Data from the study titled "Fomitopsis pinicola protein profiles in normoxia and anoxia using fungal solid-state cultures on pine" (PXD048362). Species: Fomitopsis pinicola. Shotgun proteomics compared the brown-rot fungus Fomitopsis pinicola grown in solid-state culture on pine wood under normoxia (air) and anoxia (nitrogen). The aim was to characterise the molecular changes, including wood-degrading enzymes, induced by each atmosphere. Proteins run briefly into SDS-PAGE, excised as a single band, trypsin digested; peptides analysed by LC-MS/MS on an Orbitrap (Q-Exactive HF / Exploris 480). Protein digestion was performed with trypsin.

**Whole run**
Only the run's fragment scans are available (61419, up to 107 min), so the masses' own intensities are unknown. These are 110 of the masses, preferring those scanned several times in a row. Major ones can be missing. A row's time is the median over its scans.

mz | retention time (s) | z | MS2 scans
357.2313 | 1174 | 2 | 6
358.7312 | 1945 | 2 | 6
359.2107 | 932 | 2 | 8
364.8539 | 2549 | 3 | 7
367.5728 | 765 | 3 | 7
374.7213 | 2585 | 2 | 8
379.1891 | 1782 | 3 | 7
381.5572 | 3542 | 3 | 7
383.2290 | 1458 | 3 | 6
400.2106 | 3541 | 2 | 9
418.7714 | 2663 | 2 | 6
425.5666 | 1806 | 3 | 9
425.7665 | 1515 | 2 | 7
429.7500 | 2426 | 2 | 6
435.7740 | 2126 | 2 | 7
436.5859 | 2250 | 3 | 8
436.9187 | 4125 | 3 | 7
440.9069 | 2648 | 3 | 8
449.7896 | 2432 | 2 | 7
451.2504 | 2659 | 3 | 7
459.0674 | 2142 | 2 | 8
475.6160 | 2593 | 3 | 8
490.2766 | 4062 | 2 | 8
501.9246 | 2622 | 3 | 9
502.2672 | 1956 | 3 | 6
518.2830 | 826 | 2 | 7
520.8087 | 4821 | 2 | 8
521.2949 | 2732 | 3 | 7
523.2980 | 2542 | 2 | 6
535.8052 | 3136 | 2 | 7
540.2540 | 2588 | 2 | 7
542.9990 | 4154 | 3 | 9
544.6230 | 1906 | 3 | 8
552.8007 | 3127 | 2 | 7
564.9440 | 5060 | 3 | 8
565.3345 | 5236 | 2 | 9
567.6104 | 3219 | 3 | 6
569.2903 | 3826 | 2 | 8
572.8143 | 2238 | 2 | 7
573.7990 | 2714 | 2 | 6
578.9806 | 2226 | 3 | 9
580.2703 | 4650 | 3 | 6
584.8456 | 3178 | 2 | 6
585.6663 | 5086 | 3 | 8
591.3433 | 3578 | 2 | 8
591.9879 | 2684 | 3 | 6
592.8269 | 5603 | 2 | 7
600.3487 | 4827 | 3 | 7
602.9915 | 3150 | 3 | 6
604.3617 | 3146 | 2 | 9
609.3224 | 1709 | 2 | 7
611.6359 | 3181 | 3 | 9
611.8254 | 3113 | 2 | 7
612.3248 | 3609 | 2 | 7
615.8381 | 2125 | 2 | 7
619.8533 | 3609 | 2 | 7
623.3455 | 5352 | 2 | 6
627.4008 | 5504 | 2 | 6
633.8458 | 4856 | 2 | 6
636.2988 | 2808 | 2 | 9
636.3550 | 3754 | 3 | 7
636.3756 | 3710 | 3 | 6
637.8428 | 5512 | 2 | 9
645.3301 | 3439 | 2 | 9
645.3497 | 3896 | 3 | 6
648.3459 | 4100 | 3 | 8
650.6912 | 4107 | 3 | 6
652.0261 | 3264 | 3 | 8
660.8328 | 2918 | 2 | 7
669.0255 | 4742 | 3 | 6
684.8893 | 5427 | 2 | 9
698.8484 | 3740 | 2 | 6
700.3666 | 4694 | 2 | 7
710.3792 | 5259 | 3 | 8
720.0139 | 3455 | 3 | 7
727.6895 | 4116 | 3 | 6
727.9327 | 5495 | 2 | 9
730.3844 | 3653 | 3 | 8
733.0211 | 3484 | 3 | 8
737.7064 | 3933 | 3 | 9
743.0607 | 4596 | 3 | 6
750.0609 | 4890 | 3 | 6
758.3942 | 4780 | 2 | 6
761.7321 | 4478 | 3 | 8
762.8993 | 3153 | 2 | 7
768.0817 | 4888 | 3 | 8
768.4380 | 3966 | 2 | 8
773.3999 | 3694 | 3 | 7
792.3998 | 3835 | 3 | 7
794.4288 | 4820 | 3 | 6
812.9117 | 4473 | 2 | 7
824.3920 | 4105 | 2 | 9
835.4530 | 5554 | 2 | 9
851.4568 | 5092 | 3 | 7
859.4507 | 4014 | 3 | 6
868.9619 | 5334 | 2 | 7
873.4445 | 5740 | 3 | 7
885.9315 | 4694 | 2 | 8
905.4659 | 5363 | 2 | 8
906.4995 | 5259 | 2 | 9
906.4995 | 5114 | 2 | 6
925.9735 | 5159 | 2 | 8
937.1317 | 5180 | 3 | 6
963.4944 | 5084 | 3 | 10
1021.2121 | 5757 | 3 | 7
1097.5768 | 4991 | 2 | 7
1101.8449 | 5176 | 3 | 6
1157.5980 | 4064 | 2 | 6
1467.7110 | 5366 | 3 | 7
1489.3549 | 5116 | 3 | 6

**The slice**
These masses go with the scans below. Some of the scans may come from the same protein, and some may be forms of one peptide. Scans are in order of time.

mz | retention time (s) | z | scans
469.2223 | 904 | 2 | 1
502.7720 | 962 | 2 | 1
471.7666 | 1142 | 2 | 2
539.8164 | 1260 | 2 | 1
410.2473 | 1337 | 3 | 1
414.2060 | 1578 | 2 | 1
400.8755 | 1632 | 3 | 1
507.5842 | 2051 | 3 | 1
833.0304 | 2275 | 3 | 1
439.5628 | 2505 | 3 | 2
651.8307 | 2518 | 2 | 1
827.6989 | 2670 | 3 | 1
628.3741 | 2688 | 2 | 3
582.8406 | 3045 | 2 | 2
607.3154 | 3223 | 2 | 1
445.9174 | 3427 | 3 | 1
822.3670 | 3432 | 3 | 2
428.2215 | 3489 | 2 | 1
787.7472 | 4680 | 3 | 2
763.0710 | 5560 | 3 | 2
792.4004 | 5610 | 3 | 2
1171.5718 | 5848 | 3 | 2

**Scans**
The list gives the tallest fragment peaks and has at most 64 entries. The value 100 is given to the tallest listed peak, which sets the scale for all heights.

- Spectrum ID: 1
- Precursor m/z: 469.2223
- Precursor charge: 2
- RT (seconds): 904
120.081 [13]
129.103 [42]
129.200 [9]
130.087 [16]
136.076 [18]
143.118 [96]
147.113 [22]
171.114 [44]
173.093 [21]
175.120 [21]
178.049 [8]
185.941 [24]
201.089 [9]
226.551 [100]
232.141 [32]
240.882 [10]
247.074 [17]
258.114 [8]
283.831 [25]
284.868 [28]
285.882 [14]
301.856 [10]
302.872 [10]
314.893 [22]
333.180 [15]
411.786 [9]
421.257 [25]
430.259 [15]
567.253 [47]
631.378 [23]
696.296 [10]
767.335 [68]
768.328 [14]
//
Peptide call: AVAEGYDGR (prob. 99%)
Assigned peaks: y1 = 175.120, y2 = 232.141, y5 = 567.253, y6 = 696.296, y7 = 767.335, b2 = 171.114, a2 = 143.118, Y immonium = 136.076

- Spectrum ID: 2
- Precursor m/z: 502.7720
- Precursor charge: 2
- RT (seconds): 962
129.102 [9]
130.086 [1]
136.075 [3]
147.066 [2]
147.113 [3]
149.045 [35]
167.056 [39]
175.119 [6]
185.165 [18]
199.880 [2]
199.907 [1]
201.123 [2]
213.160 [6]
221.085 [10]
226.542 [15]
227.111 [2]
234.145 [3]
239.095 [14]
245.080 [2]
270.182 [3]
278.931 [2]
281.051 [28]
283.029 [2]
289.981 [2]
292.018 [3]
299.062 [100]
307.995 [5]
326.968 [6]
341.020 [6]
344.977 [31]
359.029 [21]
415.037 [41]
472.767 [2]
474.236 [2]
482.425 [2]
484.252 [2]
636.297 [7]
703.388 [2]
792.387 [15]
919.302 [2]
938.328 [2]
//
Peptide call: VIGVGSNSGSK (prob. 90%)
Assigned peaks: y1 = 147.113, y2 = 234.145, y7 = 636.297, y9 = 792.387, b2 = 213.160, b3 = 270.182, y1-H2O = 129.102, y1-NH3 = 130.086, y5-H2O = 474.236, a2 = 185.165

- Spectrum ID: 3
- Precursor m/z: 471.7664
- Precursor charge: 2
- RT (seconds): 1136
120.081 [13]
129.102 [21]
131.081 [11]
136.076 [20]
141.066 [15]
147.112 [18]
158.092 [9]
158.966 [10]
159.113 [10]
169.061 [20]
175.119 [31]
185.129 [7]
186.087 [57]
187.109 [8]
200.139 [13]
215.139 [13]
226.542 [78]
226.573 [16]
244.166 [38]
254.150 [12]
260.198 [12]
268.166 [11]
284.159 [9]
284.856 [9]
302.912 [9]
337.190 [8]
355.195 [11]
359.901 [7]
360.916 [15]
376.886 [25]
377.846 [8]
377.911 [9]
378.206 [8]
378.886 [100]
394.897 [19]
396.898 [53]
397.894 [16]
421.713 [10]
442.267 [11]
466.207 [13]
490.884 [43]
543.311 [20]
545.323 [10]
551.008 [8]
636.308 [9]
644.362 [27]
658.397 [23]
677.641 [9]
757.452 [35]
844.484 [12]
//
Peptide call: ANITTPTPK (prob. 50%) / ANLTTPTPK (prob. 50%)
The sequence fits with Ile and with Leu.
Assigned peaks (top candidate): y1 = 147.112, y2 = 244.166, y4 = 442.267, y5 = 543.311, y6 = 644.362, y7 = 757.452, b2 = 186.087, y1-H2O = 129.102, b2-NH3 = 169.061, a2 = 158.092

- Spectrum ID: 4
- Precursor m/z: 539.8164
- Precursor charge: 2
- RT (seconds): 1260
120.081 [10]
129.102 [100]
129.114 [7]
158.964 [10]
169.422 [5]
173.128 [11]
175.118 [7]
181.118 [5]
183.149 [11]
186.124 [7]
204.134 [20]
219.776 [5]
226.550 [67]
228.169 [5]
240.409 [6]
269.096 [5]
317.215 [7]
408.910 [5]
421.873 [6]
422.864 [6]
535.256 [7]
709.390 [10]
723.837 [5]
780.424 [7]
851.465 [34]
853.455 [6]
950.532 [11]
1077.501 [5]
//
Peptide call: KVAAGTSFIGK (prob. 99%)
Assigned peaks: y2 = 204.134, y3 = 317.215, y7 = 709.390, y8 = 780.424, y9 = 851.465, y10 = 950.532, b2 = 228.169, y1-H2O = 129.102, y2-H2O = 186.124, F immonium = 120.081

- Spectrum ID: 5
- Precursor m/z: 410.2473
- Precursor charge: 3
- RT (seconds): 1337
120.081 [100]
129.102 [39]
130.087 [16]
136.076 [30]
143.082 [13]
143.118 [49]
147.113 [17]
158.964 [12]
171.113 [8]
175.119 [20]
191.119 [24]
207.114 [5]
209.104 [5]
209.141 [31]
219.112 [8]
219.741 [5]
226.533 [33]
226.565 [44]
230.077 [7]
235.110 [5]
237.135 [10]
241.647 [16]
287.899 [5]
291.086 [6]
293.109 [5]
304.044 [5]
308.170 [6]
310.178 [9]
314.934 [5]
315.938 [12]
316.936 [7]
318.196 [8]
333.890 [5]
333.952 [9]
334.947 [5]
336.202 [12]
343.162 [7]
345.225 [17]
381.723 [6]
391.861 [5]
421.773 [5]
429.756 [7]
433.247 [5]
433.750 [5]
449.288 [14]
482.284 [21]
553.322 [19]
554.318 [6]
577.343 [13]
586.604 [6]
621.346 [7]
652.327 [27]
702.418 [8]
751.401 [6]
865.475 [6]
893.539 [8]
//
Peptide call: HVVLQVAHGIR (prob. 99%)
Assigned peaks: y1 = 175.119, y3 = 345.225, y4 = 482.284, y4²⁺ = 241.647, y5 = 553.322, y8 = 893.539, b2 = 237.135, b3 = 336.202, b4 = 449.288, b5 = 577.343, b3-H2O = 318.196, b8-H2O²⁺ = 433.750, a2 = 209.141, internal VAH = 308.170

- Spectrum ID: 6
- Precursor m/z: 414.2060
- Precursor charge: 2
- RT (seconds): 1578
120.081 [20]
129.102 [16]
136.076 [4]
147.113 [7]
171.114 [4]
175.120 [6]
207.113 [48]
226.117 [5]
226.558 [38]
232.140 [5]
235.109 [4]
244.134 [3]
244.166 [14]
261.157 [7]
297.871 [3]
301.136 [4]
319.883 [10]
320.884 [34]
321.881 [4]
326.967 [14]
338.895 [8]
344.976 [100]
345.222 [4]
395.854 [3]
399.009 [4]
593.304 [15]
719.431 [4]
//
Peptide call: SFGAGFNK (prob. 90%)
Assigned peaks: y1 = 147.113, y2 = 261.157, y6 = 593.304, b2 = 235.109, y1-H2O = 129.102, y2-NH3 = 244.134, a2 = 207.113, F immonium = 120.081

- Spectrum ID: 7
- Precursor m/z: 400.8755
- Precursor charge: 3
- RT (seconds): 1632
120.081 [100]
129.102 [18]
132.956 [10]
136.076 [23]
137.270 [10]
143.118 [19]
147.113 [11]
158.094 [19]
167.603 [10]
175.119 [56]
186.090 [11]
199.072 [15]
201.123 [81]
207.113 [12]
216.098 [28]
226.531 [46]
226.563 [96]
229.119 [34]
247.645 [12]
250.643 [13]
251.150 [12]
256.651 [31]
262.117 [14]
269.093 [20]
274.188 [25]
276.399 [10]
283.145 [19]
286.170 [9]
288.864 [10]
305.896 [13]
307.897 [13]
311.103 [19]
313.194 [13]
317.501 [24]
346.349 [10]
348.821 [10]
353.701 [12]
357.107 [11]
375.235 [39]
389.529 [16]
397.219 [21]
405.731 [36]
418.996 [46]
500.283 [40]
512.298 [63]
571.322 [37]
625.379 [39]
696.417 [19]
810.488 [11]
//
Peptide call: NEFNALHTVR (prob. 99%)
Assigned peaks: y1 = 175.119, y2 = 274.188, y3 = 375.235, y4 = 512.298, y4²⁺ = 256.651, y5 = 625.379, y5²⁺ = 313.194, y6 = 696.417, y7²⁺ = 405.731, y1-NH3 = 158.094, y4-H2O²⁺ = 247.645, y7-NH3²⁺ = 397.219, a2 = 216.098, F immonium = 120.081

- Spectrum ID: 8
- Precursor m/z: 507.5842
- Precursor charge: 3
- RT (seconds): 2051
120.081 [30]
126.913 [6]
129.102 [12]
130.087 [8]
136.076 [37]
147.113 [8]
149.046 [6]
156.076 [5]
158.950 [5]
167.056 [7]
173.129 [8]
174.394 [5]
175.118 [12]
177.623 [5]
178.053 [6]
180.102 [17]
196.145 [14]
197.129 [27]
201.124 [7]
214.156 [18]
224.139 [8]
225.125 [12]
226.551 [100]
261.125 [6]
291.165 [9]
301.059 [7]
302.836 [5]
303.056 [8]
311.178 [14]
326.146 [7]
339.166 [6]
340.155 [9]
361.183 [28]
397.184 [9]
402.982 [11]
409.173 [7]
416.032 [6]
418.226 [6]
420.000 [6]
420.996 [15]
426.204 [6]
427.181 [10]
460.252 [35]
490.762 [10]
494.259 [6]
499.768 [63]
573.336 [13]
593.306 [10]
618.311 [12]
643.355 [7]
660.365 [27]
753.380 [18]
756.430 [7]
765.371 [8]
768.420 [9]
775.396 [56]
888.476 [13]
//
Peptide call: SHTAPVYFAEAAEK (prob. 99%)
Assigned peaks: y1 = 147.113, y4 = 418.226, y6 = 618.311, y7 = 765.371, b3 = 326.146, b4 = 397.184, b6 = 593.306, y1-H2O = 129.102, y1-NH3 = 130.087, F immonium = 120.081, Y immonium = 136.076

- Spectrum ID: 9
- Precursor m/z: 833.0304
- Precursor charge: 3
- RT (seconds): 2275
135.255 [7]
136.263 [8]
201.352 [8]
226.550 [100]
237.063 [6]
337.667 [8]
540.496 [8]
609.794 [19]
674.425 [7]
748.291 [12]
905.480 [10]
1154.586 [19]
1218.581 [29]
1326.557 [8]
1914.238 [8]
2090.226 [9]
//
Peptide call: GGQM(ox)ASEAVNC(cam)SAPDTGNM(ox)EVLAR (prob. 60%)
Assigned peaks: y11 = 1218.581, y11²⁺ = 609.794, b8 = 748.291, y11-CH4SO = 1154.586

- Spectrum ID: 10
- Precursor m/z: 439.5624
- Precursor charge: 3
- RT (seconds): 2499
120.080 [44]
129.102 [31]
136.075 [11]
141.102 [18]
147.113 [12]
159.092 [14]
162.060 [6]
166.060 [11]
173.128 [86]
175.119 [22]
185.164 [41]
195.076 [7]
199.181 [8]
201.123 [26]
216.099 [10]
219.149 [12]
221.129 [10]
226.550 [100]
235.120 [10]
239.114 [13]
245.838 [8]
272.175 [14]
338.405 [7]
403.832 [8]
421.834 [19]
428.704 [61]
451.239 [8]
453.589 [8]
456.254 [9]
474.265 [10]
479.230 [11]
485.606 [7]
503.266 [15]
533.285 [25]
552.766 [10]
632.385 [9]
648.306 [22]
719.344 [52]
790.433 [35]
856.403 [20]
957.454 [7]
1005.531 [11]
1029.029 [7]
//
Peptide call: IVFTHADFNPR (prob. 99%)
Assigned peaks: y1 = 175.119, y2 = 272.175, y4 = 533.285, y5 = 648.306, y6 = 719.344, y7 = 856.403, y7²⁺ = 428.704, y8 = 957.454, y8²⁺ = 479.230, y9²⁺ = 552.766, a2 = 185.164, F immonium = 120.080

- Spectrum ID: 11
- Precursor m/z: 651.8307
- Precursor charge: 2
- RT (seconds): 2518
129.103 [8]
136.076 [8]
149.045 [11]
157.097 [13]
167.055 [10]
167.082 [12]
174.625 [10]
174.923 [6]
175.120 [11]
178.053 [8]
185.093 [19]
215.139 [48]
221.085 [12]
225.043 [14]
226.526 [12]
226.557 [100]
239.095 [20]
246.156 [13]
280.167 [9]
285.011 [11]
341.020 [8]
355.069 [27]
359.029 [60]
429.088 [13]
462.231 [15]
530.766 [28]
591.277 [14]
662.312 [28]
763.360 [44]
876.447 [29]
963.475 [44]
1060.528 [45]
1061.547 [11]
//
Peptide call: EIPSLTAESEAR (prob. 75%)
Assigned peaks: y1 = 175.120, y2 = 246.156, y4 = 462.231, y5 = 591.277, y6 = 662.312, y7 = 763.360, y8 = 876.447, y9 = 963.475, y10 = 1060.528, y10²⁺ = 530.766, a2 = 215.139, internal PS-CO = 157.097, internal PS-H2O = 167.082, internal PS = 185.093

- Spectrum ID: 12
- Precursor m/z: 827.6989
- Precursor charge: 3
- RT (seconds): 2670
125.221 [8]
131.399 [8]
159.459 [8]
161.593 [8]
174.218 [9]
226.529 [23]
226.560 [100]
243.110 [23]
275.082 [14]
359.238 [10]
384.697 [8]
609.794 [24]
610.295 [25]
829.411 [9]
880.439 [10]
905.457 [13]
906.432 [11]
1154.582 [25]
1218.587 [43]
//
Peptide call: GGQMASEAVNC(cam)SAPDTGNM(ox)EVLAR (prob. 60%)
Assigned peaks: y3 = 359.238, y8 = 905.457, y11 = 1218.587, y11²⁺ = 609.794, b3 = 243.110, y11-CH4SO = 1154.582, y11²⁺ 13C = 610.295

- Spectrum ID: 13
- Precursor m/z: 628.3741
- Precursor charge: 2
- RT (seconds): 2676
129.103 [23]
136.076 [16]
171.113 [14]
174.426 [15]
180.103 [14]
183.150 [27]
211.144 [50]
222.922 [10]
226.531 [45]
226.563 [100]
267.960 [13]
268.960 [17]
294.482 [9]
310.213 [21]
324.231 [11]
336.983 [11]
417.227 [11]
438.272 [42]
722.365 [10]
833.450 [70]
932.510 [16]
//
Peptide call: IPIVPSPNPPPK (prob. 90%)
Assigned peaks: y4 = 438.272, y8 = 833.450, y8²⁺ = 417.227, y9 = 932.510, b2 = 211.144, b3 = 324.231, y1-H2O = 129.103, a2 = 183.150, internal PIV = 310.213

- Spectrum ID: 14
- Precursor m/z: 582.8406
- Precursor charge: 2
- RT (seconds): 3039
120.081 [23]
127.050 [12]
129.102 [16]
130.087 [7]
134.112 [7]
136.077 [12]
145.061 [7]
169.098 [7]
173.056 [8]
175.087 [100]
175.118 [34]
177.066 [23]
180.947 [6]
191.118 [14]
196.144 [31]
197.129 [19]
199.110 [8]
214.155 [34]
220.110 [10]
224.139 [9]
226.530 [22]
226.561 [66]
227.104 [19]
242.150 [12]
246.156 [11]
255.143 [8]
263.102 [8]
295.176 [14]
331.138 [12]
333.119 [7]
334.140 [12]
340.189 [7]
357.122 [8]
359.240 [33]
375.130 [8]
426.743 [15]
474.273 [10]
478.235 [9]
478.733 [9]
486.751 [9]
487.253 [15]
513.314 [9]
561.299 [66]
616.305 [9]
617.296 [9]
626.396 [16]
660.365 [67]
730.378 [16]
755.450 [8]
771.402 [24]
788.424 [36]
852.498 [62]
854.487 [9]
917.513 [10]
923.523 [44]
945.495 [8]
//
Peptide call: QIAPEILQPR (prob. 99%)
Assigned peaks: y1 = 175.118, y4 = 513.314, y5 = 626.396, y6 = 755.450, y7 = 852.498, y7²⁺ = 426.743, y8 = 923.523, b2 = 242.150, y2-NH3 = 255.143, b2-H2O = 224.139, b3-H2O = 295.176, a2 = 214.155, internal PEI = 340.189

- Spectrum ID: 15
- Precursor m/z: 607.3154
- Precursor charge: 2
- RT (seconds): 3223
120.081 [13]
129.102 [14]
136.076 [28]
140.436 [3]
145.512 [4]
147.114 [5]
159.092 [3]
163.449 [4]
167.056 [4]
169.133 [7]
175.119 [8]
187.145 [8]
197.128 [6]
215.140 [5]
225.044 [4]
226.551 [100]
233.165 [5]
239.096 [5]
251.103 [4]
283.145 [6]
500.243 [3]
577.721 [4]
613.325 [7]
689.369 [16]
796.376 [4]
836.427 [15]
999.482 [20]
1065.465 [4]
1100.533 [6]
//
Peptide call: LTYFSENLAR (prob. 90%)
Assigned peaks: y1 = 175.119, y6 = 689.369, y7 = 836.427, y8 = 999.482, y8²⁺ = 500.243, y9 = 1100.533, b2 = 215.140, b2-H2O = 197.128, a2 = 187.145, F immonium = 120.081, Y immonium = 136.076

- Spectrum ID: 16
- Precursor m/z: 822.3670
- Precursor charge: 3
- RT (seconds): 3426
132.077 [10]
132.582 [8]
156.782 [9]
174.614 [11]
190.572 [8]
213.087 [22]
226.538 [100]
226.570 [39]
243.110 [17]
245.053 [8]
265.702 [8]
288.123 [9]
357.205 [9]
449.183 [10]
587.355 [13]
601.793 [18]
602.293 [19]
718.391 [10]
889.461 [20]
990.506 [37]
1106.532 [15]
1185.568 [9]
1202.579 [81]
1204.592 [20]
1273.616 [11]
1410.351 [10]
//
Peptide call: GGQMASEAVNC(cam)SAPDTGNMEVLAR (prob. 90%)
Assigned peaks: y5 = 587.355, y6 = 718.391, y8 = 889.461, y9 = 990.506, y11 = 1202.579, y11²⁺ = 601.793, y12 = 1273.616, b3 = 243.110, y11-NH3 = 1185.568, internal PD = 213.087, y11²⁺ 13C = 602.293

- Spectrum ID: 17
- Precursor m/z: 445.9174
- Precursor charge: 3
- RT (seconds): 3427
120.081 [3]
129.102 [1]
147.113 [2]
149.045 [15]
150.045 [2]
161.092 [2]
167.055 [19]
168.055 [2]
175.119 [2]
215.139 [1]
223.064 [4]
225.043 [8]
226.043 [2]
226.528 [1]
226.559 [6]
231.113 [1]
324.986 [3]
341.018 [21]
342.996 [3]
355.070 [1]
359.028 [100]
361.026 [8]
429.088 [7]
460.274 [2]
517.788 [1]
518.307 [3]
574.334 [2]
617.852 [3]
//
Peptide call: TSIDRFSQLLR (prob. 90%)
Assigned peaks: y1 = 175.119, y7²⁺ = 460.274, y8²⁺ = 517.788, y9²⁺ = 574.334, y10²⁺ = 617.852, a2 = 161.092, F immonium = 120.081

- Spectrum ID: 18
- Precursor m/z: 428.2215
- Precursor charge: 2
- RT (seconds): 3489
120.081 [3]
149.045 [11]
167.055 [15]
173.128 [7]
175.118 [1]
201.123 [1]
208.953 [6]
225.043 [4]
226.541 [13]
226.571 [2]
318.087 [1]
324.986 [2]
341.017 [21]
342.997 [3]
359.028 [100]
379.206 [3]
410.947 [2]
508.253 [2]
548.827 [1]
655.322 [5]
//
Peptide call: SLFEGFR (prob. 90%)
Assigned peaks: y1 = 175.118, y3 = 379.206, y4 = 508.253, y5 = 655.322, b2 = 201.123, a2 = 173.128, F immonium = 120.081

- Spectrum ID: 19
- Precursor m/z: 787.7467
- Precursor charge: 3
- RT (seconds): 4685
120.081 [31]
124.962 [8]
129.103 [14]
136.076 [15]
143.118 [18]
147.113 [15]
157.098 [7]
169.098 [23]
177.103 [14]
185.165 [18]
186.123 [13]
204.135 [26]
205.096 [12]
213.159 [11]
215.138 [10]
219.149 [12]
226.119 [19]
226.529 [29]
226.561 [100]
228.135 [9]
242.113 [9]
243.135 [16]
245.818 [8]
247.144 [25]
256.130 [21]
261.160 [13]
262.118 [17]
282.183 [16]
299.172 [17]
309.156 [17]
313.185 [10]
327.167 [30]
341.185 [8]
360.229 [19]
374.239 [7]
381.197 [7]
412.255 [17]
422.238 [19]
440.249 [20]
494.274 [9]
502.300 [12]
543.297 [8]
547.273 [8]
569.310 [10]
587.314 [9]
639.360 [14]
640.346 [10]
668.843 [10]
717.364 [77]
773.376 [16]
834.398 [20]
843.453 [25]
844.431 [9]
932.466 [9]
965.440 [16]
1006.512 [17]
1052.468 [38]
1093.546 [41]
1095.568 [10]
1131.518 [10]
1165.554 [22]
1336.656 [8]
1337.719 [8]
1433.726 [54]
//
Peptide call: no reliable match
Part of the spectrum fits: GFGFISMSTVDEAGR (2+), giving b2 = 205.096, b3 = 262.118, y8 = 834.398, y9 = 965.440, y10 = 1052.468, y11 = 1165.554

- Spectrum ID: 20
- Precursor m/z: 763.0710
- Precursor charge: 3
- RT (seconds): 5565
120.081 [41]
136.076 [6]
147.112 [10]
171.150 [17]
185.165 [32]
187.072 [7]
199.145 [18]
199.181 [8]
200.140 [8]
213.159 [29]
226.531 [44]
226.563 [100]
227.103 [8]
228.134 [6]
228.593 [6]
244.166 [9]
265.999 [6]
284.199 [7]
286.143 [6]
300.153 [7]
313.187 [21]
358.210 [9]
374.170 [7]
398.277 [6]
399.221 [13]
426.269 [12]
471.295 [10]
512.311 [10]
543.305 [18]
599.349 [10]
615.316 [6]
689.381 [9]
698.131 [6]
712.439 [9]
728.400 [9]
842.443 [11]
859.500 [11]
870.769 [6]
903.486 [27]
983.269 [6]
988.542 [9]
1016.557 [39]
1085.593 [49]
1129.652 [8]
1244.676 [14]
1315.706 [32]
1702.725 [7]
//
Peptide call: VVNLVEGENFTPEFLQINPK (prob. 99%)
Assigned peaks: y1 = 147.112, y2 = 244.166, y3 = 358.210, y4 = 471.295, y5 = 599.349, y6 = 712.439, y7 = 859.500, y8 = 988.542, y9 = 1085.593, y9²⁺ = 543.305, b2 = 199.145, b3 = 313.187, b4 = 426.269, y11-H2O = 1315.706, a2 = 171.150, a4 = 398.277, internal PEF = 374.170, internal LVEG = 399.221, internal PEFLQ = 615.316, internal PEFLQI = 728.400, F immonium = 120.081

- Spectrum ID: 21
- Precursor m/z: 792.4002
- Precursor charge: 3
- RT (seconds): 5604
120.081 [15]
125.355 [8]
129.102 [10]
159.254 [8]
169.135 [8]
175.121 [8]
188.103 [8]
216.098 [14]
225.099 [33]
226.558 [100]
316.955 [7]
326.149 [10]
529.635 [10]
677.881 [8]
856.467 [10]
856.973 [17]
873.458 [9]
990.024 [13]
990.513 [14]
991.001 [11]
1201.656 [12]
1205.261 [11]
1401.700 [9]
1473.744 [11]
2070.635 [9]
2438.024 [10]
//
Peptide call: SHTAPVYFAEAAEKEVEDILR (prob. 90%)
Assigned peaks: y1 = 175.121, y7 = 873.458, y10 = 1201.656, y12 = 1401.700, y17²⁺ = 990.024, b2 = 225.099, b3 = 326.149, F immonium = 120.081

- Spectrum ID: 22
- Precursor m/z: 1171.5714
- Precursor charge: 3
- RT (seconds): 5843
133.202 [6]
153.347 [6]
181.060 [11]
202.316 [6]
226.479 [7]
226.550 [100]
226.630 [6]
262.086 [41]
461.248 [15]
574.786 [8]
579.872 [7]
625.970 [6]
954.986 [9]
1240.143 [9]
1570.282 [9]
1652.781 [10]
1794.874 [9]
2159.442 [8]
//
Peptide call: NM(ox)ITGTSQADC(cam)AILIIAAGTGEFEAGISKDGQTR (prob. 60%)
Assigned peaks: y4 = 461.248, y16 = 1652.781, y18 = 1794.874, b2 = 262.086

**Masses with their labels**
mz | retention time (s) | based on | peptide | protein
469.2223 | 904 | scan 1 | AVAEGYDGR | Protein kinase domain-containing protein (S8EDT8)
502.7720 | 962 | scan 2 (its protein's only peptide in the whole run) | VIGVGSNSGSK | Glutamine amidotransferase domain-containing protein (S8EI55) (rests on one peptide)
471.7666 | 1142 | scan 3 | ANITTPTPK (I or L uncertain) | Very-long-chain 3-oxoacyl-CoA reductase (S8F3G4)
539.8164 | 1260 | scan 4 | KVAAGTSFIGK | GST N-terminal domain-containing protein (S8ELS7)
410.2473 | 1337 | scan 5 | HVVLQVAHGIR | Protein kinase domain-containing protein (S8EDT8)
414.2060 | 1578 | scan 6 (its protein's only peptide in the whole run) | SFGAGFNK | GH16 domain-containing protein (S8EDE1) (rests on one peptide)
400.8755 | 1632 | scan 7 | NEFNALHTVR | Aminoglycoside phosphotransferase domain-containing protein (S8FJX8)
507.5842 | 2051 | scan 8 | SHTAPVYFAEAAEK | Very-long-chain 3-oxoacyl-CoA reductase (S8F3G4)
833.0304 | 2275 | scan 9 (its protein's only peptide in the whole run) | GGQM(ox)ASEAVNC(cam)SAPDTGNM(ox)EVLAR (uncertain) | Acyl-CoA dehydrogenase NM domain-like protein (A0A165SXG2), if the peptide is right (rests on one peptide)
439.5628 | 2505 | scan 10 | IVFTHADFNPR | Aminoglycoside phosphotransferase domain-containing protein (S8FJX8)
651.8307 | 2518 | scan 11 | EIPSLTAESEAR (uncertain) | -
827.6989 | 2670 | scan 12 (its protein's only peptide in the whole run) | GGQMASEAVNC(cam)SAPDTGNM(ox)EVLAR (uncertain) | Acyl-CoA dehydrogenase NM domain-like protein (A0A165SXG2), if the peptide is right (rests on one peptide)
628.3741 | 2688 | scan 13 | IPIVPSPNPPPK | Protein kinase domain-containing protein (S8EDT8)
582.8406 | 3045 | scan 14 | QIAPEILQPR | Aminoglycoside phosphotransferase domain-containing protein (S8FJX8)
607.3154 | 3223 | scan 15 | LTYFSENLAR | Protein kinase domain-containing protein (S8EDT8)
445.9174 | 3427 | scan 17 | TSIDRFSQLLR | GST N-terminal domain-containing protein (S8ELS7)
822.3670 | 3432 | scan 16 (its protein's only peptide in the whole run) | GGQMASEAVNC(cam)SAPDTGNMEVLAR | Acyl-CoA dehydrogenase NM domain-like protein (A0A165SXG2) (rests on one peptide)
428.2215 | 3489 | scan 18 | SLFEGFR | Aminoglycoside phosphotransferase domain-containing protein (S8FJX8)
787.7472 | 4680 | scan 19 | no label | -
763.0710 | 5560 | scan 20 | VVNLVEGENFTPEFLQINPK | GST N-terminal domain-containing protein (S8ELS7)
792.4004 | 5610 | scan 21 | SHTAPVYFAEAAEKEVEDILR | Very-long-chain 3-oxoacyl-CoA reductase (S8F3G4)
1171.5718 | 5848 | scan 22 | NM(ox)ITGTSQADC(cam)AILIIAAGTGEFEAGISKDGQTR (uncertain) | Elongation factor 1-alpha (A0A165UBD2), if the peptide is right

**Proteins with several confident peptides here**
- Scans 1, 5, 13 and 15: 4 peptides of Protein kinase domain-containing protein (FOMPIDRAFT_1035546, S8EDT8, Fomitopsis schrenkii). These scans cover residues 217-237, 260-271 and 530-538 of its 599 residues.
- Scans 3, 8 and 21: 3 peptides of Very-long-chain 3-oxoacyl-CoA reductase (FOMPIDRAFT_158220, S8F3G4, Fomitopsis schrenkii). These scans cover residues 147-167 and 254-262 of its 335 residues.
- Scans 4, 17 and 20: 3 peptides of GST N-terminal domain-containing protein (FOMPIDRAFT_1021944, S8ELS7, Fomitopsis schrenkii). These scans cover residues 7-17, 56-75 and 105-115 of its 292 residues.
- Scans 7, 10, 14 and 18: 4 peptides of Aminoglycoside phosphotransferase domain-containing protein (FOMPIDRAFT_1029701, S8FJX8, Fomitopsis schrenkii). These scans cover residues 210-219, 276-285, 409-419 and 444-450 of its 486 residues.